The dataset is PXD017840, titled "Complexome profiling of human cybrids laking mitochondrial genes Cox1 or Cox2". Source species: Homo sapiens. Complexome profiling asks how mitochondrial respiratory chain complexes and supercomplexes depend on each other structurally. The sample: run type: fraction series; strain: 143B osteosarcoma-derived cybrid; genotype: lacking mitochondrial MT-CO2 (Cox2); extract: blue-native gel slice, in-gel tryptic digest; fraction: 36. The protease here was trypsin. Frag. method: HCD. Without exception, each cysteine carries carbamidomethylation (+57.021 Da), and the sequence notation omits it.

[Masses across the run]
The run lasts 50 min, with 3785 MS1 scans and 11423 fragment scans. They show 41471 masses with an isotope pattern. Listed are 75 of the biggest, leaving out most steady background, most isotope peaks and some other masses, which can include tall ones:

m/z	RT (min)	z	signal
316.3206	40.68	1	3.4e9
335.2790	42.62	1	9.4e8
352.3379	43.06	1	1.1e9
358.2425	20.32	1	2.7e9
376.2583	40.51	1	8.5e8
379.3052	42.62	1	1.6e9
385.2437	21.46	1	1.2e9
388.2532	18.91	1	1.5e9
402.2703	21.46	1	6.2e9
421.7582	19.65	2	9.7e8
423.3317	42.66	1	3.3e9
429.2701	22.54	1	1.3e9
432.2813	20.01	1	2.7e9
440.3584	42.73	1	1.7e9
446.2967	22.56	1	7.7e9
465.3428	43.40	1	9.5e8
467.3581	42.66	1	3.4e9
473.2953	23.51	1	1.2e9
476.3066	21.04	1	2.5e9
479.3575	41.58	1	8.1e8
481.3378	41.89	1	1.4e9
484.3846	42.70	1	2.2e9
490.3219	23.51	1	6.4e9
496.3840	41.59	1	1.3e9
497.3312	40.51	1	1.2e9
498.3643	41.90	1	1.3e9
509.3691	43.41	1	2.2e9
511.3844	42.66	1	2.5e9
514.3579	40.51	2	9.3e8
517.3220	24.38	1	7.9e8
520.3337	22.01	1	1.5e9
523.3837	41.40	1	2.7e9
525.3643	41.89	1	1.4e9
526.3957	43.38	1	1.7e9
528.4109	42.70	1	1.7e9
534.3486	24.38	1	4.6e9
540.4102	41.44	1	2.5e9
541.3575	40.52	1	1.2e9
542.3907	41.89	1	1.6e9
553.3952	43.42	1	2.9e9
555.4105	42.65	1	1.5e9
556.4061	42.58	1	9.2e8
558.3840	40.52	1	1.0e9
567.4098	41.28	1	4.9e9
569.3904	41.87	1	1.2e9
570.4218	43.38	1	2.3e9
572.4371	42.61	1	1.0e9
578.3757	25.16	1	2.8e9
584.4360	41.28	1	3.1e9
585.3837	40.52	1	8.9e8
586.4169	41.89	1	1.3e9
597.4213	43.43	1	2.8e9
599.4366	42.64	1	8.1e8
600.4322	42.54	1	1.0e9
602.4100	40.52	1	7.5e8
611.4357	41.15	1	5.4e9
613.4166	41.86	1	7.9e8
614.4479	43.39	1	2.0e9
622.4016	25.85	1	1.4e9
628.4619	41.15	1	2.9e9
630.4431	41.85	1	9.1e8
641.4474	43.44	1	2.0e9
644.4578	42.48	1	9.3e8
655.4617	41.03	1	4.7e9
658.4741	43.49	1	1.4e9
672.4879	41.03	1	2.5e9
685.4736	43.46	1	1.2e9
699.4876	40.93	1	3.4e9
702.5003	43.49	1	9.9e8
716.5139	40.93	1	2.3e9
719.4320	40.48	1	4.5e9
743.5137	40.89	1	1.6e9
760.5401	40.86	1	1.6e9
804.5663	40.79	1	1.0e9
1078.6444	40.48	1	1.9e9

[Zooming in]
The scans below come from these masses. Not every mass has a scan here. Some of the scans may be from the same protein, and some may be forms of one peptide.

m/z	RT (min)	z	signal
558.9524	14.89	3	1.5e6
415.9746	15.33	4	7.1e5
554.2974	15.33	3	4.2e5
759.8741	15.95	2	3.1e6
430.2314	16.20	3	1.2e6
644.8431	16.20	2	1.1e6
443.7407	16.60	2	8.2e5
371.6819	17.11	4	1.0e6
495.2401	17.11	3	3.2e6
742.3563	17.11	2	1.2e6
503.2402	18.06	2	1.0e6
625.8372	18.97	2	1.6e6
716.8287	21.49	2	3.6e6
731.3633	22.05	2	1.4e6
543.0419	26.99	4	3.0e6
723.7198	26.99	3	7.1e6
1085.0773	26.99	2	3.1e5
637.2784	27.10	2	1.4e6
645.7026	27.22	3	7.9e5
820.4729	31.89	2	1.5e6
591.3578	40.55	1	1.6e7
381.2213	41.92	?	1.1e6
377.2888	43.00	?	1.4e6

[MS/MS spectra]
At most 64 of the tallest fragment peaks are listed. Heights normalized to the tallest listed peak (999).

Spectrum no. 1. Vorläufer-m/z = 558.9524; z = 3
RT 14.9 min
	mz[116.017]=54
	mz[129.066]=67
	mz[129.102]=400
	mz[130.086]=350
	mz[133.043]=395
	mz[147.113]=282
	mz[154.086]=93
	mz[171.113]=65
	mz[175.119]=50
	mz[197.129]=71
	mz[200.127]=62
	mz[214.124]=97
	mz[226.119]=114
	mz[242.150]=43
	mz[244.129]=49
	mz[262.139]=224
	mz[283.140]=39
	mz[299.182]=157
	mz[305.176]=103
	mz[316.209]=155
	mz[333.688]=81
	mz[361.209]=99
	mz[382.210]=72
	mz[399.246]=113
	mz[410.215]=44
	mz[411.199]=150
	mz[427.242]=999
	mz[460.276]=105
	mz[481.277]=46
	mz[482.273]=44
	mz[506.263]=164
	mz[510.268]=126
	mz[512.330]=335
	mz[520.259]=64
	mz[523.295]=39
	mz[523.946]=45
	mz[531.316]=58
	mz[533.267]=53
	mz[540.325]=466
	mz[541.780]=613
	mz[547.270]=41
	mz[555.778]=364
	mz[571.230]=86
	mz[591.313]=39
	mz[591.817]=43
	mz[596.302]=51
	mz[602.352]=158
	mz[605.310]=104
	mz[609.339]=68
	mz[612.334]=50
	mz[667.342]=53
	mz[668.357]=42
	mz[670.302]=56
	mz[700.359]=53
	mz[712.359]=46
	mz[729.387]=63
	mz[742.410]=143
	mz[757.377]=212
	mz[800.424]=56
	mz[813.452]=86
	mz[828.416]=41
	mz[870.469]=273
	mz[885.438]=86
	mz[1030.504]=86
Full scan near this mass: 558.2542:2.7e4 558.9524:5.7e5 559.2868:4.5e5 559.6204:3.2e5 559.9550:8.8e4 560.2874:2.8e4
Putative IDs: no confident match

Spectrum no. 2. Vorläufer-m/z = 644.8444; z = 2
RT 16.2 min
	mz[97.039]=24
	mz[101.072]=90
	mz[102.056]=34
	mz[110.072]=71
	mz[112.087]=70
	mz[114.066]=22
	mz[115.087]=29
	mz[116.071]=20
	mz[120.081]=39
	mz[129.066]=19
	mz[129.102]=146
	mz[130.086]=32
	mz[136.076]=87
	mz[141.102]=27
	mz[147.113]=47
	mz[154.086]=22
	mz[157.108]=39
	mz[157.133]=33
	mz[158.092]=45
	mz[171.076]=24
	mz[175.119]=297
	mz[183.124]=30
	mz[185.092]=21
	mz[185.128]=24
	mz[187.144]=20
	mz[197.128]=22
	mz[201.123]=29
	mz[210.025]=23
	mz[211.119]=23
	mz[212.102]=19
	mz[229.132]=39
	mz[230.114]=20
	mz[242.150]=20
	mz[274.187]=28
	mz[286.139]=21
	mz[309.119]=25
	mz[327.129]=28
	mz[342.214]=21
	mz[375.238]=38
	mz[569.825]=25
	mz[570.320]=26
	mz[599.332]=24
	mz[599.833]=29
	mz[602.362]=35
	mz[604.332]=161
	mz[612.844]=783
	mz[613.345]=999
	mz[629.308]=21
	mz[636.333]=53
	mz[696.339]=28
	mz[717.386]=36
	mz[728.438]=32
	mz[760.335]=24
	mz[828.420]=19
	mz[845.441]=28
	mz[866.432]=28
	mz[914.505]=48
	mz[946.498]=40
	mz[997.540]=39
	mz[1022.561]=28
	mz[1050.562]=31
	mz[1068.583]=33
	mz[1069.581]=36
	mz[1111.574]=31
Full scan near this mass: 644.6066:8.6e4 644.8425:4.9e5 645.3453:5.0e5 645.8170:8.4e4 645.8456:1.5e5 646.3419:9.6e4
Putative IDs:
#1 RAM(+15.99)GEQAVALAR (90%)
Assignments:
	mz[97.039]=24 [unknown]
	mz[101.072]=90 [imm(Q)]
	mz[102.056]=34 [imm(E)]
	mz[110.072]=71 [unknown]
	mz[112.087]=70 [imm(R-NH3)]
	mz[114.066]=22 [unknown]
	mz[115.087]=29 [unknown]
	mz[116.071]=20 [unknown]
	mz[120.081]=39 [unknown]
	mz[129.066]=19 [unknown]
	mz[129.102]=146 [unknown]
	mz[130.086]=32 [unknown]
	mz[136.076]=87 [unknown]
	mz[141.102]=27 [unknown]
	mz[147.113]=47 [unknown]
	mz[154.086]=22 [unknown]
	mz[157.108]=39 [y1-H2O]
	mz[157.133]=33 [unknown]
	mz[158.092]=45 [y1-NH3]
	mz[171.076]=24 [unknown]
	mz[175.119]=297 [y1]
	mz[183.124]=30 [unknown]
	mz[185.092]=21 [unknown]
	mz[185.128]=24 [unknown]
	mz[187.144]=20 [unknown]
	mz[197.128]=22 [unknown]
	mz[201.123]=29 [unknown]
	mz[210.025]=23 [unknown]
	mz[211.119]=23 [b2-NH3]
	mz[212.102]=19 [unknown]
	mz[229.132]=39 [y2-NH3]
	mz[230.114]=20 [unknown]
	mz[242.150]=20 [unknown]
	mz[274.187]=28 [unknown]
	mz[286.139]=21 [unknown]
	mz[309.119]=25 [unknown]
	mz[327.129]=28 [unknown]
	mz[342.214]=21 [y3-NH3]
	mz[375.238]=38 [unknown]
	mz[569.825]=25 [unknown]
	mz[570.320]=26 [unknown]
	mz[599.332]=24 [unknown]
	mz[599.833]=29 [unknown]
	mz[602.362]=35 [unknown]
	mz[604.332]=161 [unknown]
	mz[612.844]=783 [precursor-CH4SO 2+]
	mz[613.345]=999 [precursor-CH4SO 2+ isotope]
	mz[629.308]=21 [unknown]
	mz[636.333]=53 [precursor-NH3 2+]
	mz[696.339]=28 [b7-CH4SO]
	mz[717.386]=36 [unknown]
	mz[728.438]=32 [y7]
	mz[760.335]=24 [b7]
	mz[828.420]=19 [unknown]
	mz[845.441]=28 [unknown]
	mz[866.432]=28 [unknown]
	mz[914.505]=48 [y9]
	mz[946.498]=40 [unknown]
	mz[997.540]=39 [y10-CH4SO]
	mz[1022.561]=28 [unknown]
	mz[1050.562]=31 [b11-CH4SO]
	mz[1068.583]=33 [y11-CH4SO]
	mz[1069.581]=36 [y11-CH4SO isotope]
	mz[1111.574]=31 [unknown]

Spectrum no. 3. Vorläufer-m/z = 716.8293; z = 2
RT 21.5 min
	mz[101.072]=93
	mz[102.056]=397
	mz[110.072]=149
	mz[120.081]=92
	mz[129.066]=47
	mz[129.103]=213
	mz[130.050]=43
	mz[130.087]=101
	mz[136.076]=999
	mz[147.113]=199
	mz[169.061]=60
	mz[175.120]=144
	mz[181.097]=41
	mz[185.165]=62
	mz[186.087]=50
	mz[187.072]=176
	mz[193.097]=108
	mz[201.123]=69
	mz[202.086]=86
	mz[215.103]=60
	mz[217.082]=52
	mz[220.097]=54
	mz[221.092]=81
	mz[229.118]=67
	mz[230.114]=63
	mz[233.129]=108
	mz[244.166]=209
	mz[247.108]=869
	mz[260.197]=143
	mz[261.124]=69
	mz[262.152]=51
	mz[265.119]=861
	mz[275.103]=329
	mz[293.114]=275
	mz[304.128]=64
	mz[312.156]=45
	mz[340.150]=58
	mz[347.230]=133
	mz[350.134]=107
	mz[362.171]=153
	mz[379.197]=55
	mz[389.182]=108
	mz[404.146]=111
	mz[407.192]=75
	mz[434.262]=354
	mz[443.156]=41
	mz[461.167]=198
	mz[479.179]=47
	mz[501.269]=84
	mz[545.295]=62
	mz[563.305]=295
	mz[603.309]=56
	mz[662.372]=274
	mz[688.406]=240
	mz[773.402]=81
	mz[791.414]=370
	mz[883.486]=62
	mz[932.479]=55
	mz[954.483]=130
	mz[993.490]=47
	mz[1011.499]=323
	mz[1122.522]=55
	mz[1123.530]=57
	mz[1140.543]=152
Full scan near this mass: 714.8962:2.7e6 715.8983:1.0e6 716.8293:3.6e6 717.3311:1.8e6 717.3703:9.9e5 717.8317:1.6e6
Putative IDs:
#1 EYEGYEVESSLK (99%)
Assignments:
	mz[101.072]=93 [unknown]
	mz[102.056]=397 [a1]
	mz[110.072]=149 [unknown]
	mz[120.081]=92 [unknown]
	mz[129.066]=47 [unknown]
	mz[129.103]=213 [y1-H2O]
	mz[130.050]=43 [unknown]
	mz[130.087]=101 [y1-NH3]
	mz[136.076]=999 [imm(Y)]
	mz[147.113]=199 [y1]
	mz[169.061]=60 [internal-EG-H2O]
	mz[175.120]=144 [unknown]
	mz[181.097]=41 [unknown]
	mz[185.165]=62 [unknown]
	mz[186.087]=50 [unknown]
	mz[187.072]=176 [internal-EG]
	mz[193.097]=108 [internal-GY-CO]
	mz[201.123]=69 [internal-SL]
	mz[202.086]=86 [unknown]
	mz[215.103]=60 [unknown]
	mz[217.082]=52 [internal-ES]
	mz[220.097]=54 [unknown]
	mz[221.092]=81 [internal-GY]
	mz[229.118]=67 [internal-EV]
	mz[230.114]=63 [unknown]
	mz[233.129]=108 [unknown]
	mz[244.166]=209 [unknown]
	mz[247.108]=869 [unknown]
	mz[260.197]=143 [y2]
	mz[261.124]=69 [unknown]
	mz[262.152]=51 [unknown]
	mz[265.119]=861 [a2]
	mz[275.103]=329 [b2-H2O]
	mz[293.114]=275 [b2]
	mz[304.128]=64 [unknown]
	mz[312.156]=45 [unknown]
	mz[340.150]=58 [unknown]
	mz[347.230]=133 [y3]
	mz[350.134]=107 [internal-YEG]
	mz[362.171]=153 [unknown]
	mz[379.197]=55 [unknown]
	mz[389.182]=108 [unknown]
	mz[404.146]=111 [b3-H2O]
	mz[407.192]=75 [unknown]
	mz[434.262]=354 [y4]
	mz[443.156]=41 [unknown]
	mz[461.167]=198 [b4-H2O]
	mz[479.179]=47 [b4]
	mz[501.269]=84 [unknown]
	mz[545.295]=62 [y5-H2O]
	mz[563.305]=295 [y5]
	mz[603.309]=56 [unknown]
	mz[662.372]=274 [y6]
	mz[688.406]=240 [unknown]
	mz[773.402]=81 [y7-H2O]
	mz[791.414]=370 [y7]
	mz[883.486]=62 [unknown]
	mz[932.479]=55 [unknown]
	mz[954.483]=130 [y8]
	mz[993.490]=47 [y9-H2O]
	mz[1011.499]=323 [y9]
	mz[1122.522]=55 [unknown]
	mz[1123.530]=57 [unknown]
	mz[1140.543]=152 [y10]

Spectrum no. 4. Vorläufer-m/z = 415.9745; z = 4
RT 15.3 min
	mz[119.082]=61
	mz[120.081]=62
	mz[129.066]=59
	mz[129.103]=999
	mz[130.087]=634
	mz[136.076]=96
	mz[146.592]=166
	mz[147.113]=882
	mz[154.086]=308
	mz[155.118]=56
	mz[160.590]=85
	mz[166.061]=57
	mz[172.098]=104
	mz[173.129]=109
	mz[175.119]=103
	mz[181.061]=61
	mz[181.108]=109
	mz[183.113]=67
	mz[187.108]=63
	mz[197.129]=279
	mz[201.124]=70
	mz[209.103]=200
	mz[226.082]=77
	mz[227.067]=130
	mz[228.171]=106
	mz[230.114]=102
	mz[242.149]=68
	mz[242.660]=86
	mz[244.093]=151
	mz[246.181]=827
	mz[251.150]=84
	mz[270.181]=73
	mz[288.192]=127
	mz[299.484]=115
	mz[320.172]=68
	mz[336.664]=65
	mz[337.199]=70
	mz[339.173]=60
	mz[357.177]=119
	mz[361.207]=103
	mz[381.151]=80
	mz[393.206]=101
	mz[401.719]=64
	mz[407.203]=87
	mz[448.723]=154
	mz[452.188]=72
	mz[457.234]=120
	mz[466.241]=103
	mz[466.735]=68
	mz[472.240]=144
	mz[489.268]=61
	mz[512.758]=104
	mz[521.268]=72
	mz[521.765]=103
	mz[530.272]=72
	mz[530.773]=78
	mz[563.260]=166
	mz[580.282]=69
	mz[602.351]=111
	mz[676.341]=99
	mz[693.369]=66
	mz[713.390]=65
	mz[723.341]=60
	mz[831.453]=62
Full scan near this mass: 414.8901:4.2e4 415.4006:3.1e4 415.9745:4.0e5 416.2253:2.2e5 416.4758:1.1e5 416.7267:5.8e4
Putative IDs:
#1 KAHQDIHTQLQDVK (99%)
Assignments:
	mz[119.082]=61 [unknown]
	mz[120.081]=62 [unknown]
	mz[129.066]=59 [unknown]
	mz[129.103]=999 [y1-H2O]
	mz[130.087]=634 [y1-NH3]
	mz[136.076]=96 [unknown]
	mz[146.592]=166 [unknown]
	mz[147.113]=882 [y1]
	mz[154.086]=308 [unknown]
	mz[155.118]=56 [unknown]
	mz[160.590]=85 [b3-NH3 2+]
	mz[166.061]=57 [unknown]
	mz[172.098]=104 [unknown]
	mz[173.129]=109 [unknown]
	mz[175.119]=103 [unknown]
	mz[181.061]=61 [unknown]
	mz[181.108]=109 [y3 2+]
	mz[183.113]=67 [b2-NH3]
	mz[187.108]=63 [unknown]
	mz[197.129]=279 [unknown]
	mz[201.124]=70 [unknown]
	mz[209.103]=200 [internal-AH]
	mz[226.082]=77 [unknown]
	mz[227.067]=130 [unknown]
	mz[228.171]=106 [y2-H2O]
	mz[230.114]=102 [internal-TQ]
	mz[242.149]=68 [internal-QL]
	mz[242.660]=86 [unknown]
	mz[244.093]=151 [internal-QD]
	mz[246.181]=827 [y2]
	mz[251.150]=84 [internal-IH]
	mz[270.181]=73 [unknown]
	mz[288.192]=127 [unknown]
	mz[299.484]=115 [unknown]
	mz[320.172]=68 [b3-NH3]
	mz[336.664]=65 [unknown]
	mz[337.199]=70 [b3]
	mz[339.173]=60 [unknown]
	mz[357.177]=119 [internal-QDI]
	mz[361.207]=103 [y3]
	mz[381.151]=80 [internal-HQD]
	mz[393.206]=101 [unknown]
	mz[401.719]=64 [unknown]
	mz[407.203]=87 [b7-NH3 2+]
	mz[448.723]=154 [unknown]
	mz[452.188]=72 [internal-AHQD]
	mz[457.234]=120 [b8-H2O 2+]
	mz[466.241]=103 [b8 2+]
	mz[466.735]=68 [unknown]
	mz[472.240]=144 [y4-NH3]
	mz[489.268]=61 [y4]
	mz[512.758]=104 [unknown]
	mz[521.268]=72 [b9-H2O 2+]
	mz[521.765]=103 [unknown]
	mz[530.272]=72 [b9 2+]
	mz[530.773]=78 [b9 2+ isotope]
	mz[563.260]=166 [b5-NH3]
	mz[580.282]=69 [b5]
	mz[602.351]=111 [y5]
	mz[676.341]=99 [b6-NH3]
	mz[693.369]=66 [b6]
	mz[713.390]=65 [y6-NH3]
	mz[723.341]=60 [unknown]
	mz[831.453]=62 [y7]

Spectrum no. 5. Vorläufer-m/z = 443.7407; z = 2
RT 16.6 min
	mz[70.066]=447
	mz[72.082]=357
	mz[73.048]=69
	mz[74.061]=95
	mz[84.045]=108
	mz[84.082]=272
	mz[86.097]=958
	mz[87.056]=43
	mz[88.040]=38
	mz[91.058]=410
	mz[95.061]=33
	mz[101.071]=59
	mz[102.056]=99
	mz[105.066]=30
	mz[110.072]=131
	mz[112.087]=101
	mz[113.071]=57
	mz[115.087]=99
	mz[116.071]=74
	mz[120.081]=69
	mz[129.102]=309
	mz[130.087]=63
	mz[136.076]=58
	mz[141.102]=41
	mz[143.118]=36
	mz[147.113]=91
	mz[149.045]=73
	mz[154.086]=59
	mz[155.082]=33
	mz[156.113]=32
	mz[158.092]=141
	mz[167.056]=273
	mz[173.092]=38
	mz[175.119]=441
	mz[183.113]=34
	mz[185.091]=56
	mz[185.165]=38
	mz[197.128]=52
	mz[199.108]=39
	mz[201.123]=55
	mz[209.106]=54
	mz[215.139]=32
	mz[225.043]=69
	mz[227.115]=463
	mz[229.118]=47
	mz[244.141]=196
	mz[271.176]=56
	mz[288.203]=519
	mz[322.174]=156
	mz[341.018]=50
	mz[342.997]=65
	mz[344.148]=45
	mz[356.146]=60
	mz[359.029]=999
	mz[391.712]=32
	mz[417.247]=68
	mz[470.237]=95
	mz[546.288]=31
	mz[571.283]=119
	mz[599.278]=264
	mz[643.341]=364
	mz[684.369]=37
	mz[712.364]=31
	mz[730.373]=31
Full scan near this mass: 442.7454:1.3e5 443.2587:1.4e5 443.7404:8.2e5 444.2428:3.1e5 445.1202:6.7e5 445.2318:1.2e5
Putative IDs:
#1 SRPEELR (98%)
Assignments:
	mz[70.066]=447 [imm(P)]
	mz[72.082]=357 [unknown]
	mz[73.048]=69 [unknown]
	mz[74.061]=95 [unknown]
	mz[84.045]=108 [imm(E-H2O)]
	mz[84.082]=272 [unknown]
	mz[86.097]=958 [imm(L/I)]
	mz[87.056]=43 [unknown]
	mz[88.040]=38 [unknown]
	mz[91.058]=410 [unknown]
	mz[95.061]=33 [unknown]
	mz[101.071]=59 [unknown]
	mz[102.056]=99 [imm(E)]
	mz[105.066]=30 [unknown]
	mz[110.072]=131 [unknown]
	mz[112.087]=101 [imm(R-NH3)]
	mz[113.071]=57 [unknown]
	mz[115.087]=99 [unknown]
	mz[116.071]=74 [unknown]
	mz[120.081]=69 [unknown]
	mz[129.102]=309 [unknown]
	mz[130.087]=63 [unknown]
	mz[136.076]=58 [unknown]
	mz[141.102]=41 [unknown]
	mz[143.118]=36 [unknown]
	mz[147.113]=91 [unknown]
	mz[149.045]=73 [unknown]
	mz[154.086]=59 [unknown]
	mz[155.082]=33 [unknown]
	mz[156.113]=32 [unknown]
	mz[158.092]=141 [y1-NH3]
	mz[167.056]=273 [unknown]
	mz[173.092]=38 [unknown]
	mz[175.119]=441 [y1]
	mz[183.113]=34 [unknown]
	mz[185.091]=56 [unknown]
	mz[185.165]=38 [unknown]
	mz[197.128]=52 [unknown]
	mz[199.108]=39 [unknown]
	mz[201.123]=55 [unknown]
	mz[209.106]=54 [unknown]
	mz[215.139]=32 [unknown]
	mz[225.043]=69 [unknown]
	mz[227.115]=463 [b2-NH3]
	mz[229.118]=47 [unknown]
	mz[244.141]=196 [b2]
	mz[271.176]=56 [y2-NH3]
	mz[288.203]=519 [y2]
	mz[322.174]=156 [y5 2+]
	mz[341.018]=50 [unknown]
	mz[342.997]=65 [unknown]
	mz[344.148]=45 [unknown]
	mz[356.146]=60 [internal-PEE]
	mz[359.029]=999 [unknown]
	mz[391.712]=32 [y6-NH3 2+]
	mz[417.247]=68 [y3]
	mz[470.237]=95 [b4]
	mz[546.288]=31 [y4]
	mz[571.283]=119 [a5]
	mz[599.278]=264 [b5]
	mz[643.341]=364 [y5]
	mz[684.369]=37 [a6]
	mz[712.364]=31 [b6]
	mz[730.373]=31 [unknown]

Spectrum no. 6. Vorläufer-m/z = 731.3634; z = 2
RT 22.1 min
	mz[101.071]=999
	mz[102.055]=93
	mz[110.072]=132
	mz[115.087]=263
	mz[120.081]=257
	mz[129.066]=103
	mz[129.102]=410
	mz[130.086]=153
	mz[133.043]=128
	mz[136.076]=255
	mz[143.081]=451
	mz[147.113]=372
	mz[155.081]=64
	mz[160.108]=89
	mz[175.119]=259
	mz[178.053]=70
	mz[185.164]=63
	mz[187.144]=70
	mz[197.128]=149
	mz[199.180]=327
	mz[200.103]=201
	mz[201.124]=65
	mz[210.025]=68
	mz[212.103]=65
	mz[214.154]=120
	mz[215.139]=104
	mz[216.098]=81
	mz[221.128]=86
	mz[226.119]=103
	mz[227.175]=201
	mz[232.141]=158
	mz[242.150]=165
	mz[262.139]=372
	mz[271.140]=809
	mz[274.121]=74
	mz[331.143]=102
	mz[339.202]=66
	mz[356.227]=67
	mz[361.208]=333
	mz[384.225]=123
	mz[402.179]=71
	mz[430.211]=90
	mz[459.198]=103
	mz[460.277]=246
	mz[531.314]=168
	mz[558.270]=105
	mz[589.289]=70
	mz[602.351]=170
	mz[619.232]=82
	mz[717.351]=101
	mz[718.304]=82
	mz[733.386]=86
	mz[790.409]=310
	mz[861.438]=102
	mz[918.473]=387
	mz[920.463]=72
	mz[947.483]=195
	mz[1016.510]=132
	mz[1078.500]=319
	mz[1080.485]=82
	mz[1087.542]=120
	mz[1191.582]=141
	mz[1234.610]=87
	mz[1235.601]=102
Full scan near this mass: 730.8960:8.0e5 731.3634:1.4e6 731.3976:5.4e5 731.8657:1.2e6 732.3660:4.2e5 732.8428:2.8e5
Putative IDs:
#1 AAQLCGAGMAAVVDK (99%)
Assignments:
	mz[101.071]=999 [imm(Q)]
	mz[102.055]=93 [unknown]
	mz[110.072]=132 [unknown]
	mz[115.087]=263 [a2]
	mz[120.081]=257 [unknown]
	mz[129.066]=103 [internal-GA]
	mz[129.102]=410 [y1-H2O]
	mz[130.086]=153 [y1-NH3]
	mz[133.043]=128 [imm(C(cam))]
	mz[136.076]=255 [unknown]
	mz[143.081]=451 [b2]
	mz[147.113]=372 [y1]
	mz[155.081]=64 [unknown]
	mz[160.108]=89 [unknown]
	mz[175.119]=259 [unknown]
	mz[178.053]=70 [unknown]
	mz[185.164]=63 [unknown]
	mz[187.144]=70 [unknown]
	mz[197.128]=149 [unknown]
	mz[199.180]=327 [unknown]
	mz[200.103]=201 [internal-AQ]
	mz[201.124]=65 [unknown]
	mz[210.025]=68 [unknown]
	mz[212.103]=65 [unknown]
	mz[214.154]=120 [internal-QL-CO]
	mz[215.139]=104 [unknown]
	mz[216.098]=81 [unknown]
	mz[221.128]=86 [unknown]
	mz[226.119]=103 [unknown]
	mz[227.175]=201 [unknown]
	mz[232.141]=158 [unknown]
	mz[242.150]=165 [internal-QL]
	mz[262.139]=372 [y2]
	mz[271.140]=809 [b3]
	mz[274.121]=74 [internal-LC]
	mz[331.143]=102 [internal-LCG]
	mz[339.202]=66 [unknown]
	mz[356.227]=67 [a4]
	mz[361.208]=333 [y3]
	mz[384.225]=123 [b4]
	mz[402.179]=71 [internal-QLC]
	mz[430.211]=90 [unknown]
	mz[459.198]=103 [unknown]
	mz[460.277]=246 [y4]
	mz[531.314]=168 [y5]
	mz[558.270]=105 [unknown]
	mz[589.289]=70 [unknown]
	mz[602.351]=170 [y6]
	mz[619.232]=82 [unknown]
	mz[717.351]=101 [unknown]
	mz[718.304]=82 [unknown]
	mz[733.386]=86 [y7]
	mz[790.409]=310 [y8]
	mz[861.438]=102 [unknown]
	mz[918.473]=387 [y10]
	mz[920.463]=72 [unknown]
	mz[947.483]=195 [unknown]
	mz[1016.510]=132 [unknown]
	mz[1078.500]=319 [y11]
	mz[1080.485]=82 [unknown]
	mz[1087.542]=120 [unknown]
	mz[1191.582]=141 [y12]
	mz[1234.610]=87 [unknown]
	mz[1235.601]=102 [unknown]

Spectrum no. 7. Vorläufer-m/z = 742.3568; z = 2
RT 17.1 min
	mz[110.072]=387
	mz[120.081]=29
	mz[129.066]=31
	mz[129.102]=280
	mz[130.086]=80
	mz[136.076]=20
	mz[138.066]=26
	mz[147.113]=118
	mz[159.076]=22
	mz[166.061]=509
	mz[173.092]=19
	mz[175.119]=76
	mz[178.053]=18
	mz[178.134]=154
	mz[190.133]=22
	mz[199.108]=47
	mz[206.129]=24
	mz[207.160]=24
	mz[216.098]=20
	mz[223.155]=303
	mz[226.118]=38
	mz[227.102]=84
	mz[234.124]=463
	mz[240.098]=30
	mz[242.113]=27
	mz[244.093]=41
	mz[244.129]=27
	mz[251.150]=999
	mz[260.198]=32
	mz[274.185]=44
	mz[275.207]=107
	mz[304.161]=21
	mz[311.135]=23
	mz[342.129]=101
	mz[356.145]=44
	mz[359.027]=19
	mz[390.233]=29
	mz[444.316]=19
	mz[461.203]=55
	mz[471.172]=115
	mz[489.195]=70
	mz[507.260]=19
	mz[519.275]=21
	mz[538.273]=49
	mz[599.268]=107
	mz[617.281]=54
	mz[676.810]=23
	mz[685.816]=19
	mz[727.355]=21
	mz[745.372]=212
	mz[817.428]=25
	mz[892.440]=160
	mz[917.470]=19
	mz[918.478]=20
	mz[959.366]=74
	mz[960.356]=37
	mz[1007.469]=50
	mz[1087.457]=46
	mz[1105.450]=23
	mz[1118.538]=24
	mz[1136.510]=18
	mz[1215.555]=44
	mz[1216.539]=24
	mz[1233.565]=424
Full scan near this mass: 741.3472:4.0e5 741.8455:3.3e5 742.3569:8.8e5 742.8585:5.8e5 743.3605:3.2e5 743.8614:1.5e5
Putative IDs:
#1 LHPEDFPEEDKK (99%)
Assignments:
	mz[110.072]=387 [imm(H)]
	mz[120.081]=29 [imm(F)]
	mz[129.066]=31 [unknown]
	mz[129.102]=280 [y1-H2O]
	mz[130.086]=80 [y1-NH3]
	mz[136.076]=20 [unknown]
	mz[138.066]=26 [unknown]
	mz[147.113]=118 [y1]
	mz[159.076]=22 [unknown]
	mz[166.061]=509 [unknown]
	mz[173.092]=19 [unknown]
	mz[175.119]=76 [unknown]
	mz[178.053]=18 [unknown]
	mz[178.134]=154 [unknown]
	mz[190.133]=22 [unknown]
	mz[199.108]=47 [internal-PE-CO]
	mz[206.129]=24 [unknown]
	mz[207.160]=24 [unknown]
	mz[216.098]=20 [unknown]
	mz[223.155]=303 [a2]
	mz[226.118]=38 [unknown]
	mz[227.102]=84 [internal-PE]
	mz[234.124]=463 [unknown]
	mz[240.098]=30 [unknown]
	mz[242.113]=27 [unknown]
	mz[244.093]=41 [unknown]
	mz[244.129]=27 [internal-DK]
	mz[251.150]=999 [b2]
	mz[260.198]=32 [unknown]
	mz[274.185]=44 [unknown]
	mz[275.207]=107 [y2]
	mz[304.161]=21 [unknown]
	mz[311.135]=23 [unknown]
	mz[342.129]=101 [internal-PED]
	mz[356.145]=44 [internal-PEE]
	mz[359.027]=19 [unknown]
	mz[390.233]=29 [y3]
	mz[444.316]=19 [unknown]
	mz[461.203]=55 [unknown]
	mz[471.172]=115 [internal-PEED]
	mz[489.195]=70 [internal-PEDF]
	mz[507.260]=19 [unknown]
	mz[519.275]=21 [y4]
	mz[538.273]=49 [unknown]
	mz[599.268]=107 [internal-PEEDK]
	mz[617.281]=54 [y10 2+]
	mz[676.810]=23 [y11-H2O 2+]
	mz[685.816]=19 [y11 2+]
	mz[727.355]=21 [y6-H2O]
	mz[745.372]=212 [y6]
	mz[817.428]=25 [unknown]
	mz[892.440]=160 [y7]
	mz[917.470]=19 [unknown]
	mz[918.478]=20 [unknown]
	mz[959.366]=74 [unknown]
	mz[960.356]=37 [unknown]
	mz[1007.469]=50 [y8]
	mz[1087.457]=46 [unknown]
	mz[1105.450]=23 [unknown]
	mz[1118.538]=24 [unknown]
	mz[1136.510]=18 [y9]
	mz[1215.555]=44 [y10-H2O]
	mz[1216.539]=24 [y10-NH3]
	mz[1233.565]=424 [y10]

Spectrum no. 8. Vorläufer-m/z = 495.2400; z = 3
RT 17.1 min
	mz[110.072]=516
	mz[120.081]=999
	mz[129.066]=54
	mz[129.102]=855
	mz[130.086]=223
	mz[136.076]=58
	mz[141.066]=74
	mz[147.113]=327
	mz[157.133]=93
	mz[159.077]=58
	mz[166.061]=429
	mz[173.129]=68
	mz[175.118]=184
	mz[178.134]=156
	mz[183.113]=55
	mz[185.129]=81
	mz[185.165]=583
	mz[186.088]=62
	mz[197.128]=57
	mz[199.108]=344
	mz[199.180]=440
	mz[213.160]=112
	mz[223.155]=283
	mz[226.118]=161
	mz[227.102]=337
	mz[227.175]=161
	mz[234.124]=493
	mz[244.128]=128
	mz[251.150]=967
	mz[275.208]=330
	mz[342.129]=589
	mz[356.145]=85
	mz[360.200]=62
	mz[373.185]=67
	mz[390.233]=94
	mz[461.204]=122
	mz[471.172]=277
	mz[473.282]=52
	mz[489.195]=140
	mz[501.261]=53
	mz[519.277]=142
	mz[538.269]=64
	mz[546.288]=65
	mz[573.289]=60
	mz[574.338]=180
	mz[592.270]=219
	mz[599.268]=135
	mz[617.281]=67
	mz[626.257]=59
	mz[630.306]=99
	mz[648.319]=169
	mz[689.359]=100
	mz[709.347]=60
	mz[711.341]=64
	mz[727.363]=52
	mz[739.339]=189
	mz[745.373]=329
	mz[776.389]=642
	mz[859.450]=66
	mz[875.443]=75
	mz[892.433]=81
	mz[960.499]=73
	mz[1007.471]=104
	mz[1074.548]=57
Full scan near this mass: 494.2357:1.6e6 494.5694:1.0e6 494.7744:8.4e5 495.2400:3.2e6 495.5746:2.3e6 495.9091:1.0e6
The same neutral mass as scan 7, at another charge and at about the same time. Recurring here: that scan's y1, y2, y3, y4, y6, y7, y8 and y10 2+.
Putative IDs:
#1 LHPEDFPEEDKK (99%)
Assignments:
	mz[110.072]=516 [imm(H)]
	mz[120.081]=999 [imm(F)]
	mz[129.066]=54 [unknown]
	mz[129.102]=855 [y1-H2O]
	mz[130.086]=223 [y1-NH3]
	mz[136.076]=58 [unknown]
	mz[141.066]=74 [unknown]
	mz[147.113]=327 [y1]
	mz[157.133]=93 [unknown]
	mz[159.077]=58 [unknown]
	mz[166.061]=429 [unknown]
	mz[173.129]=68 [unknown]
	mz[175.118]=184 [unknown]
	mz[178.134]=156 [unknown]
	mz[183.113]=55 [unknown]
	mz[185.129]=81 [unknown]
	mz[185.165]=583 [unknown]
	mz[186.088]=62 [unknown]
	mz[197.128]=57 [unknown]
	mz[199.108]=344 [unknown]
	mz[199.180]=440 [unknown]
	mz[213.160]=112 [unknown]
	mz[223.155]=283 [a2]
	mz[226.118]=161 [unknown]
	mz[227.102]=337 [unknown]
	mz[227.175]=161 [unknown]
	mz[234.124]=493 [unknown]
	mz[244.128]=128 [unknown]
	mz[251.150]=967 [b2]
	mz[275.208]=330 [y2]
	mz[342.129]=589 [internal-PED]
	mz[356.145]=85 [internal-PEE]
	mz[360.200]=62 [unknown]
	mz[373.185]=67 [y6 2+]
	mz[390.233]=94 [y3]
	mz[461.204]=122 [unknown]
	mz[471.172]=277 [internal-PEED]
	mz[473.282]=52 [unknown]
	mz[489.195]=140 [internal-PEDF]
	mz[501.261]=53 [y4-H2O]
	mz[519.277]=142 [y4]
	mz[538.269]=64 [unknown]
	mz[546.288]=65 [unknown]
	mz[573.289]=60 [unknown]
	mz[574.338]=180 [unknown]
	mz[592.270]=219 [b5]
	mz[599.268]=135 [internal-PEEDK]
	mz[617.281]=67 [y10 2+]
	mz[626.257]=59 [unknown]
	mz[630.306]=99 [y5-H2O]
	mz[648.319]=169 [y5]
	mz[689.359]=100 [unknown]
	mz[709.347]=60 [unknown]
	mz[711.341]=64 [a6]
	mz[727.363]=52 [y6-H2O]
	mz[739.339]=189 [b6]
	mz[745.373]=329 [y6]
	mz[776.389]=642 [unknown]
	mz[859.450]=66 [unknown]
	mz[875.443]=75 [unknown]
	mz[892.433]=81 [y7]
	mz[960.499]=73 [unknown]
	mz[1007.471]=104 [y8]
	mz[1074.548]=57 [unknown]
Likely also present: LVSDTIGQR, charge 2, m/z 494.78; its peaks: y1 175.118, b2 213.160, y3 360.200, y4 473.282, y6 689.359, y7 776.389

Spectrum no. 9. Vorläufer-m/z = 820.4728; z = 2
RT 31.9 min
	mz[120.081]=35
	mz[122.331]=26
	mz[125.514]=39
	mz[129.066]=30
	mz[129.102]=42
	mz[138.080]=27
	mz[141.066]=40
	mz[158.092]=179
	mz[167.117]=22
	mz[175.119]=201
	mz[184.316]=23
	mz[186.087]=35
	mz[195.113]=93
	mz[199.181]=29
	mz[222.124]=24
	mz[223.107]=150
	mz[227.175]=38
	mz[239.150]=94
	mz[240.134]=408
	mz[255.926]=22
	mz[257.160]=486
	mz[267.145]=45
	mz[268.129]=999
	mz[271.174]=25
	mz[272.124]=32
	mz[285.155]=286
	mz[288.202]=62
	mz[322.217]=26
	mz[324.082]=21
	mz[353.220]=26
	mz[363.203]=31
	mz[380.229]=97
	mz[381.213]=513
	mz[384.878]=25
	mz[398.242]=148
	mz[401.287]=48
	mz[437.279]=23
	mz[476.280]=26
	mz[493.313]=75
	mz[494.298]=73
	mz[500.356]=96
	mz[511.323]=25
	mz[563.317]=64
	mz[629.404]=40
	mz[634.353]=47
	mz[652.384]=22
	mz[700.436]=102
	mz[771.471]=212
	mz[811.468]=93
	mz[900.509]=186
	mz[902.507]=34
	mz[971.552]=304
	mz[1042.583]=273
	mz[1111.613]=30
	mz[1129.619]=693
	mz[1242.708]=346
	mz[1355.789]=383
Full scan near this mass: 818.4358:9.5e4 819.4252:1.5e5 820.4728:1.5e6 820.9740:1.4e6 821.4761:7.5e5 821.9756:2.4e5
Putative IDs: not identified

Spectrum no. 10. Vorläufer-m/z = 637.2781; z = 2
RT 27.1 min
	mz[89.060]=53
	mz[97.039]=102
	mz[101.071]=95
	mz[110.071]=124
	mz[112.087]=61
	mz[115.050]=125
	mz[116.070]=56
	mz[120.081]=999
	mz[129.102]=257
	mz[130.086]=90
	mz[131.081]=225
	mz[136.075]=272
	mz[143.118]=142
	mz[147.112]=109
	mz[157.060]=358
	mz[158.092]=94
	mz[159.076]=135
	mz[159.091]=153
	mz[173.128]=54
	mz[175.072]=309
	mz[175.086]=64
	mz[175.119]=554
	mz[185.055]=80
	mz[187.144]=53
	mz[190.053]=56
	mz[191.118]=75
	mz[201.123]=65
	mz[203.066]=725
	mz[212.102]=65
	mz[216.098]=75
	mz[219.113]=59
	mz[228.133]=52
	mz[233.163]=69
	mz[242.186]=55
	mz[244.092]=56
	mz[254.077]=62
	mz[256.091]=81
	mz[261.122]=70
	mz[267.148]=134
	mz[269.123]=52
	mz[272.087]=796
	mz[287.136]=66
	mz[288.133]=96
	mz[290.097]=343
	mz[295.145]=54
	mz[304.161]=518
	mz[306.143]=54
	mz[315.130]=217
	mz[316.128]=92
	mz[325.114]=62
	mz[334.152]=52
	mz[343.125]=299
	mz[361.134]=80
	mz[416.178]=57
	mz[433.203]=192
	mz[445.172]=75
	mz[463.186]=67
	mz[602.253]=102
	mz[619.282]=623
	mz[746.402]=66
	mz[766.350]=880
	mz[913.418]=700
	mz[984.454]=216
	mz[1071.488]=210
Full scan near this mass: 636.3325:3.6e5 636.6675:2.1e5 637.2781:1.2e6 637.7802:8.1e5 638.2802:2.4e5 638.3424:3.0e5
Putative IDs:
#1 SDSAFFWEER (99%)
Assignments:
	mz[89.060]=53 [unknown]
	mz[97.039]=102 [unknown]
	mz[101.071]=95 [unknown]
	mz[110.071]=124 [unknown]
	mz[112.087]=61 [imm(R-NH3)]
	mz[115.050]=125 [unknown]
	mz[116.070]=56 [unknown]
	mz[120.081]=999 [imm(F)]
	mz[129.102]=257 [unknown]
	mz[130.086]=90 [unknown]
	mz[131.081]=225 [internal-SA-CO]
	mz[136.075]=272 [unknown]
	mz[143.118]=142 [unknown]
	mz[147.112]=109 [unknown]
	mz[157.060]=358 [unknown]
	mz[158.092]=94 [y1-NH3]
	mz[159.076]=135 [internal-SA]
	mz[159.091]=153 [imm(W)]
	mz[173.128]=54 [unknown]
	mz[175.072]=309 [a2]
	mz[175.086]=64 [unknown]
	mz[175.119]=554 [y1]
	mz[185.055]=80 [b2-H2O]
	mz[187.144]=53 [unknown]
	mz[190.053]=56 [unknown]
	mz[191.118]=75 [internal-AF-CO]
	mz[201.123]=65 [unknown]
	mz[203.066]=725 [b2]
	mz[212.102]=65 [unknown]
	mz[216.098]=75 [unknown]
	mz[219.113]=59 [internal-AF]
	mz[228.133]=52 [unknown]
	mz[233.163]=69 [unknown]
	mz[242.186]=55 [unknown]
	mz[244.092]=56 [unknown]
	mz[254.077]=62 [unknown]
	mz[256.091]=81 [unknown]
	mz[261.122]=70 [unknown]
	mz[267.148]=134 [internal-FF-CO]
	mz[269.123]=52 [unknown]
	mz[272.087]=796 [b3-H2O]
	mz[287.136]=66 [y2-NH3]
	mz[288.133]=96 [internal-WE-CO]
	mz[290.097]=343 [b3]
	mz[295.145]=54 [internal-FF]
	mz[304.161]=518 [y2]
	mz[306.143]=54 [internal-SAF]
	mz[315.130]=217 [unknown]
	mz[316.128]=92 [internal-WE]
	mz[325.114]=62 [unknown]
	mz[334.152]=52 [internal-FW]
	mz[343.125]=299 [b4-H2O]
	mz[361.134]=80 [b4]
	mz[416.178]=57 [y3-NH3]
	mz[433.203]=192 [y3]
	mz[445.172]=75 [internal-WEE]
	mz[463.186]=67 [unknown]
	mz[602.253]=102 [y4-NH3]
	mz[619.282]=623 [y4]
	mz[746.402]=66 [unknown]
	mz[766.350]=880 [y5]
	mz[913.418]=700 [y6]
	mz[984.454]=216 [y7]
	mz[1071.488]=210 [y8]

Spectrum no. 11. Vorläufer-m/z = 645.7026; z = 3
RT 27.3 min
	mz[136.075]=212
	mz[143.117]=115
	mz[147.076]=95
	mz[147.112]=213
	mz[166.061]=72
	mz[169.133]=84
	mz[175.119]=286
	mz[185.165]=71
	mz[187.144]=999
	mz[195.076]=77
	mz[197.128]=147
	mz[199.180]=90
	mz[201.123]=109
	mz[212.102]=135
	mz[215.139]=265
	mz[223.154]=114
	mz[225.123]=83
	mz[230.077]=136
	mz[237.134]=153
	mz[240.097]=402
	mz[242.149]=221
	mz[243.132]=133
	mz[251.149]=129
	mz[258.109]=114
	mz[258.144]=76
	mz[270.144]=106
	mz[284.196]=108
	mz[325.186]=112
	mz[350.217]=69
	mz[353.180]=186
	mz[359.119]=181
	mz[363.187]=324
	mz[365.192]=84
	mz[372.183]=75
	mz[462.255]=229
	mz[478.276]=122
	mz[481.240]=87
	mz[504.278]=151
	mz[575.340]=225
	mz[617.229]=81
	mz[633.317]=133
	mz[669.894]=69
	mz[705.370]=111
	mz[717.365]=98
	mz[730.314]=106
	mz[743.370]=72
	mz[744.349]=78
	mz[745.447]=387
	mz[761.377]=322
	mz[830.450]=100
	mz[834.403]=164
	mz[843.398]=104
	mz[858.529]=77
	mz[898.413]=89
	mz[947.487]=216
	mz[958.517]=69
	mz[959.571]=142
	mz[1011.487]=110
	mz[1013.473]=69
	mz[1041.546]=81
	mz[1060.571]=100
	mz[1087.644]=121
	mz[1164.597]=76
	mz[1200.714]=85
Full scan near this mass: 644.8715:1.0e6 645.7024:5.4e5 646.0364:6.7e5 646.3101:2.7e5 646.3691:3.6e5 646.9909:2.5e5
Putative IDs:
#1 EQLQVHIQTIGILVSEK (99%)
Assignments:
	mz[136.075]=212 [unknown]
	mz[143.117]=115 [unknown]
	mz[147.076]=95 [unknown]
	mz[147.112]=213 [y1]
	mz[166.061]=72 [unknown]
	mz[169.133]=84 [unknown]
	mz[175.119]=286 [unknown]
	mz[185.165]=71 [unknown]
	mz[187.144]=999 [unknown]
	mz[195.076]=77 [unknown]
	mz[197.128]=147 [unknown]
	mz[199.180]=90 [unknown]
	mz[201.123]=109 [unknown]
	mz[212.102]=135 [unknown]
	mz[215.139]=265 [unknown]
	mz[223.154]=114 [unknown]
	mz[225.123]=83 [unknown]
	mz[230.077]=136 [unknown]
	mz[237.134]=153 [unknown]
	mz[240.097]=402 [b2-H2O]
	mz[242.149]=221 [unknown]
	mz[243.132]=133 [unknown]
	mz[251.149]=129 [unknown]
	mz[258.109]=114 [b2]
	mz[258.144]=76 [y2-H2O]
	mz[270.144]=106 [unknown]
	mz[284.196]=108 [internal-IGI]
	mz[325.186]=112 [unknown]
	mz[350.217]=69 [internal-VHI]
	mz[353.180]=186 [b3-H2O]
	mz[359.119]=181 [unknown]
	mz[363.187]=324 [y3]
	mz[365.192]=84 [internal-QVH]
	mz[372.183]=75 [unknown]
	mz[462.255]=229 [y4]
	mz[478.276]=122 [internal-LQVH]
	mz[481.240]=87 [b4-H2O]
	mz[504.278]=151 [unknown]
	mz[575.340]=225 [y5]
	mz[617.229]=81 [unknown]
	mz[633.317]=133 [unknown]
	mz[669.894]=69 [unknown]
	mz[705.370]=111 [unknown]
	mz[717.365]=98 [b6-H2O]
	mz[730.314]=106 [unknown]
	mz[743.370]=72 [unknown]
	mz[744.349]=78 [unknown]
	mz[745.447]=387 [y7]
	mz[761.377]=322 [unknown]
	mz[830.450]=100 [b7-H2O]
	mz[834.403]=164 [unknown]
	mz[843.398]=104 [unknown]
	mz[858.529]=77 [y8]
	mz[898.413]=89 [unknown]
	mz[947.487]=216 [unknown]
	mz[958.517]=69 [b8-H2O]
	mz[959.571]=142 [y9]
	mz[1011.487]=110 [unknown]
	mz[1013.473]=69 [unknown]
	mz[1041.546]=81 [unknown]
	mz[1060.571]=100 [unknown]
	mz[1087.644]=121 [y10]
	mz[1164.597]=76 [unknown]
	mz[1200.714]=85 [y11]

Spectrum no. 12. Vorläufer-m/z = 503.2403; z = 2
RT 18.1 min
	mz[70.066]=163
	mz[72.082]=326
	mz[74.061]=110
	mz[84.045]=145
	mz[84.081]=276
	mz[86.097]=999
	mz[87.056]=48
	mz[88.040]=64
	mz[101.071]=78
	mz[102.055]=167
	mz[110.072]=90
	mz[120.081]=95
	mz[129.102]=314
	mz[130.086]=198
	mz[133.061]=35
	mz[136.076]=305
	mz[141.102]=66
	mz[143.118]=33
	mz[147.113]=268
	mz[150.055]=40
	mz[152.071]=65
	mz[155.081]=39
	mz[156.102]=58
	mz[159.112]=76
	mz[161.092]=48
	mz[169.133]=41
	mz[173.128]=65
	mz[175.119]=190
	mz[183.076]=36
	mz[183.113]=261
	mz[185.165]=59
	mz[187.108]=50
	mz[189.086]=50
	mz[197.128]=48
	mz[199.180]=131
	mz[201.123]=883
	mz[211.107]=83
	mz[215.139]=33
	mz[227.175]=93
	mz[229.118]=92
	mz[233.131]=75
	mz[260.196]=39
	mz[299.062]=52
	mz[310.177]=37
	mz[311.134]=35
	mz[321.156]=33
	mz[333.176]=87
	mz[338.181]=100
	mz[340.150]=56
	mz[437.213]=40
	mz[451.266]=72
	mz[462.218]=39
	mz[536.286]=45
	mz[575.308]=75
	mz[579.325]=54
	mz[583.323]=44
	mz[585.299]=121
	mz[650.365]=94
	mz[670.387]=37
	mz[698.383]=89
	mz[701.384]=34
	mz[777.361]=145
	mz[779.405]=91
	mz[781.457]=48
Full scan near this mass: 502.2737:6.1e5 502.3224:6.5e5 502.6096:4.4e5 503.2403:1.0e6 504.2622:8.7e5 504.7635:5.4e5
Putative IDs:
#1 DISDIEGEK (99%)
Assignments:
	mz[70.066]=163 [unknown]
	mz[72.082]=326 [unknown]
	mz[74.061]=110 [unknown]
	mz[84.045]=145 [imm(E-H2O)]
	mz[84.081]=276 [imm(K-NH3)]
	mz[86.097]=999 [imm(L/I)]
	mz[87.056]=48 [unknown]
	mz[88.040]=64 [a1]
	mz[101.071]=78 [unknown]
	mz[102.055]=167 [imm(E)]
	mz[110.072]=90 [unknown]
	mz[120.081]=95 [unknown]
	mz[129.102]=314 [y1-H2O]
	mz[130.086]=198 [y1-NH3]
	mz[133.061]=35 [unknown]
	mz[136.076]=305 [unknown]
	mz[141.102]=66 [unknown]
	mz[143.118]=33 [unknown]
	mz[147.113]=268 [y1]
	mz[150.055]=40 [unknown]
	mz[152.071]=65 [unknown]
	mz[155.081]=39 [unknown]
	mz[156.102]=58 [unknown]
	mz[159.112]=76 [unknown]
	mz[161.092]=48 [unknown]
	mz[169.133]=41 [unknown]
	mz[173.128]=65 [unknown]
	mz[175.119]=190 [unknown]
	mz[183.076]=36 [unknown]
	mz[183.113]=261 [unknown]
	mz[185.165]=59 [unknown]
	mz[187.108]=50 [unknown]
	mz[189.086]=50 [unknown]
	mz[197.128]=48 [unknown]
	mz[199.180]=131 [unknown]
	mz[201.123]=883 [a2]
	mz[211.107]=83 [b2-H2O]
	mz[215.139]=33 [unknown]
	mz[227.175]=93 [unknown]
	mz[229.118]=92 [b2]
	mz[233.131]=75 [unknown]
	mz[260.196]=39 [unknown]
	mz[299.062]=52 [unknown]
	mz[310.177]=37 [unknown]
	mz[311.134]=35 [unknown]
	mz[321.156]=33 [unknown]
	mz[333.176]=87 [y3]
	mz[338.181]=100 [unknown]
	mz[340.150]=56 [unknown]
	mz[437.213]=40 [y8-NH3 2+]
	mz[451.266]=72 [unknown]
	mz[462.218]=39 [y4]
	mz[536.286]=45 [unknown]
	mz[575.308]=75 [y5]
	mz[579.325]=54 [unknown]
	mz[583.323]=44 [unknown]
	mz[585.299]=121 [unknown]
	mz[650.365]=94 [unknown]
	mz[670.387]=37 [unknown]
	mz[698.383]=89 [unknown]
	mz[701.384]=34 [unknown]
	mz[777.361]=145 [y7]
	mz[779.405]=91 [unknown]
	mz[781.457]=48 [unknown]

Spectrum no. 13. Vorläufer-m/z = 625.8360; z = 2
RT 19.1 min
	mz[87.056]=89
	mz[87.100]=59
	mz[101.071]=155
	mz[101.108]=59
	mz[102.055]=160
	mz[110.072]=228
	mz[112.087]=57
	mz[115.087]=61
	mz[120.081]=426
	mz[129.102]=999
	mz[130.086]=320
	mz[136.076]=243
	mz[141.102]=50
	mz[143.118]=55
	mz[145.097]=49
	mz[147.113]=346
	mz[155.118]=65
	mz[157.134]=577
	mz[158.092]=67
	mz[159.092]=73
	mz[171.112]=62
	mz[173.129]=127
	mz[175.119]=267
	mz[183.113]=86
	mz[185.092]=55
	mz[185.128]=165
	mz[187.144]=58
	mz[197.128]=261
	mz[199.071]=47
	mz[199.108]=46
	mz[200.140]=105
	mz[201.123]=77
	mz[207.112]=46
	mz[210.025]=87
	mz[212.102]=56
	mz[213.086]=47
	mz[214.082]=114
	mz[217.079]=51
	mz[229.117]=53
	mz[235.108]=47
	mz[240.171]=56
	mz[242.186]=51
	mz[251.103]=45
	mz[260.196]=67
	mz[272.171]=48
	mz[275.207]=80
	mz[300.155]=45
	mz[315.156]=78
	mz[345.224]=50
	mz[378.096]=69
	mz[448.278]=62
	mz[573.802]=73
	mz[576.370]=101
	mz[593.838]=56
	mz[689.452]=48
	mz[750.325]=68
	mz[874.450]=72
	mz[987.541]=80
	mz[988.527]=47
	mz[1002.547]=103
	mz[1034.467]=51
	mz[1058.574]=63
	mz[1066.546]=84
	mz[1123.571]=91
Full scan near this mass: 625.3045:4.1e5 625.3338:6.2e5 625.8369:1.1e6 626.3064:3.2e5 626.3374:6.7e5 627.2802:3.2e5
Putative IDs: no peptide assigned

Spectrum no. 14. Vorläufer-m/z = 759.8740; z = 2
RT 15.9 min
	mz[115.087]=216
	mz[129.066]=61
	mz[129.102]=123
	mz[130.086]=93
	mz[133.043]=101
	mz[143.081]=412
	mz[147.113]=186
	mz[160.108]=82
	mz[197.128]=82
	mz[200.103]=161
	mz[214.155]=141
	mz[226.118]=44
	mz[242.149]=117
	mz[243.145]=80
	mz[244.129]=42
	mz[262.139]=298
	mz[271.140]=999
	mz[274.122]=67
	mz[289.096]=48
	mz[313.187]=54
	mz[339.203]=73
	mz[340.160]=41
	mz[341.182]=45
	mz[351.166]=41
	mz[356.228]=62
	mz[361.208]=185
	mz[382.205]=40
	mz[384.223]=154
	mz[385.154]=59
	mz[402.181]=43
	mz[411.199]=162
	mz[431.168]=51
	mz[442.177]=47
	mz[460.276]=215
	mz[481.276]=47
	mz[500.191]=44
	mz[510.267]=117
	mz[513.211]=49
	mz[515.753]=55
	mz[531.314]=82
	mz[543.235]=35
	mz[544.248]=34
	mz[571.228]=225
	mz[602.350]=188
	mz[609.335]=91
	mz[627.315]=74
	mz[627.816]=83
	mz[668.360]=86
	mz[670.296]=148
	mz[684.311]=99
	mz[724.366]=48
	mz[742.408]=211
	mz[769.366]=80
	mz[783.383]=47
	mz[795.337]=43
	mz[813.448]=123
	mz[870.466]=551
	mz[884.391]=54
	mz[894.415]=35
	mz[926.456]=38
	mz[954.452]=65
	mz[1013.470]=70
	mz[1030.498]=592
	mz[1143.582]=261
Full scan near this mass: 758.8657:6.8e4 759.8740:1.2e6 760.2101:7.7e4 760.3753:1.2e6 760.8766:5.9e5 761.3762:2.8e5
Putative IDs: no peptide assigned

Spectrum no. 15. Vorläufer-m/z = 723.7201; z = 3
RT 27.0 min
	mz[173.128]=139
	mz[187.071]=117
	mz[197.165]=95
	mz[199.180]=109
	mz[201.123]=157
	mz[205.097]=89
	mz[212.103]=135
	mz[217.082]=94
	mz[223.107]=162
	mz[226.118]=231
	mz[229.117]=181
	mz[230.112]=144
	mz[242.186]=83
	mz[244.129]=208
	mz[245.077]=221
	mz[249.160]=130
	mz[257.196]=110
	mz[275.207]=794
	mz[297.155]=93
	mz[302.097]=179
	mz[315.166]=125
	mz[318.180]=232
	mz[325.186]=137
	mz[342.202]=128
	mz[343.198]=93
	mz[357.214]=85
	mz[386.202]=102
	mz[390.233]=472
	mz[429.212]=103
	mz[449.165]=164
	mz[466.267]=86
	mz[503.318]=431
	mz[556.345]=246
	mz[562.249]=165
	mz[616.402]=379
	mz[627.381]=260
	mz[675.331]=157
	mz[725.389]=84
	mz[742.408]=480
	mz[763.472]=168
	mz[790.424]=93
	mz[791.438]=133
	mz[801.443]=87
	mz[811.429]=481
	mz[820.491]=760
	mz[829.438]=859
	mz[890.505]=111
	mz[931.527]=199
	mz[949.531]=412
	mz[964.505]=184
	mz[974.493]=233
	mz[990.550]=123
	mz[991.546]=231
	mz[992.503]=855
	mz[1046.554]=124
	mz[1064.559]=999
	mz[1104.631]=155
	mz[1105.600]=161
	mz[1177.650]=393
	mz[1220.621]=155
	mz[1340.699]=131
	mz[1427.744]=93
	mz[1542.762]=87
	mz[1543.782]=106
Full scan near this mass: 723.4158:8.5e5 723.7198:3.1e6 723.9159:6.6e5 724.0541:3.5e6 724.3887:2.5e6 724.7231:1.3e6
Putative IDs:
#1 KLGGSLADSYLDEGFLLDKK (99%)
Assignments:
	mz[173.128]=139 [internal-SL-CO]
	mz[187.071]=117 [internal-AD]
	mz[197.165]=95 [unknown]
	mz[199.180]=109 [unknown]
	mz[201.123]=157 [internal-SL]
	mz[205.097]=89 [internal-GF]
	mz[212.103]=135 [unknown]
	mz[217.082]=94 [internal-DE-CO]
	mz[223.107]=162 [unknown]
	mz[226.118]=231 [unknown]
	mz[229.117]=181 [internal-LD]
	mz[230.112]=144 [unknown]
	mz[242.186]=83 [b2]
	mz[244.129]=208 [internal-DK]
	mz[245.077]=221 [internal-DE]
	mz[249.160]=130 [unknown]
	mz[257.196]=110 [y2-H2O]
	mz[275.207]=794 [y2]
	mz[297.155]=93 [unknown]
	mz[302.097]=179 [internal-DEG]
	mz[315.166]=125 [internal-LGGS]
	mz[318.180]=232 [internal-GFL]
	mz[325.186]=137 [unknown]
	mz[342.202]=128 [internal-LLD]
	mz[343.198]=93 [unknown]
	mz[357.214]=85 [internal-LDK]
	mz[386.202]=102 [unknown]
	mz[390.233]=472 [y3]
	mz[429.212]=103 [unknown]
	mz[449.165]=164 [internal-DEGF]
	mz[466.267]=86 [y8-H2O 2+]
	mz[503.318]=431 [y4]
	mz[556.345]=246 [b6]
	mz[562.249]=165 [unknown]
	mz[616.402]=379 [y5]
	mz[627.381]=260 [b7]
	mz[675.331]=157 [b13 2+]
	mz[725.389]=84 [b8-NH3]
	mz[742.408]=480 [b8]
	mz[763.472]=168 [y6]
	mz[790.424]=93 [unknown]
	mz[791.438]=133 [unknown]
	mz[801.443]=87 [a9]
	mz[811.429]=481 [b9-H2O]
	mz[820.491]=760 [y7]
	mz[829.438]=859 [b9]
	mz[890.505]=111 [unknown]
	mz[931.527]=199 [y8-H2O]
	mz[949.531]=412 [y8]
	mz[964.505]=184 [a10]
	mz[974.493]=233 [b10-H2O]
	mz[990.550]=123 [unknown]
	mz[991.546]=231 [unknown]
	mz[992.503]=855 [b10]
	mz[1046.554]=124 [y9-H2O]
	mz[1064.559]=999 [y9]
	mz[1104.631]=155 [unknown]
	mz[1105.600]=161 [unknown]
	mz[1177.650]=393 [y10]
	mz[1220.621]=155 [b12]
	mz[1340.699]=131 [y11]
	mz[1427.744]=93 [y12]
	mz[1542.762]=87 [y13]
	mz[1543.782]=106 [unknown]

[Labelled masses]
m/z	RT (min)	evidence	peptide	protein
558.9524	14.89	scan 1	unlabelled	-
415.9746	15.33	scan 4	KAHQDIHTQLQDVK	GOLIM4
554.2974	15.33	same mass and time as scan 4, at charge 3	KAHQDIHTQLQDVK	GOLIM4
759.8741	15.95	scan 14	unlabelled	-
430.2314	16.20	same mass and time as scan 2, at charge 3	RAM(+15.99)GEQAVALAR	PCCA
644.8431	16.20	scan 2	RAM(+15.99)GEQAVALAR	PCCA
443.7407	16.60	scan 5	SRPEELR	CCT3 (or a close relative)
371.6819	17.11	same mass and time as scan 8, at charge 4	LHPEDFPEEDKK	NDUFC2
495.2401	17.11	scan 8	LHPEDFPEEDKK	NDUFC2
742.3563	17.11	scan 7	LHPEDFPEEDKK	NDUFC2
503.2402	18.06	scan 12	DISDIEGEK	HK2
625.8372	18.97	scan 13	unlabelled	-
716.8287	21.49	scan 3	EYEGYEVESSLK	MIA2 (or a close relative)
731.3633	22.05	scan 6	AAQLCGAGMAAVVDK	HK1
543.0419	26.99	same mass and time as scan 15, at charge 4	KLGGSLADSYLDEGFLLDKK	CCT2
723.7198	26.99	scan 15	KLGGSLADSYLDEGFLLDKK	CCT2
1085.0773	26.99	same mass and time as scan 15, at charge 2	KLGGSLADSYLDEGFLLDKK	CCT2
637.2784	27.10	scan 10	SDSAFFWEER	ROCK2 (or a close relative)
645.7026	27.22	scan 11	EQLQVHIQTIGILVSEK	GOLGA2
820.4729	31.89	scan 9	unlabelled	-
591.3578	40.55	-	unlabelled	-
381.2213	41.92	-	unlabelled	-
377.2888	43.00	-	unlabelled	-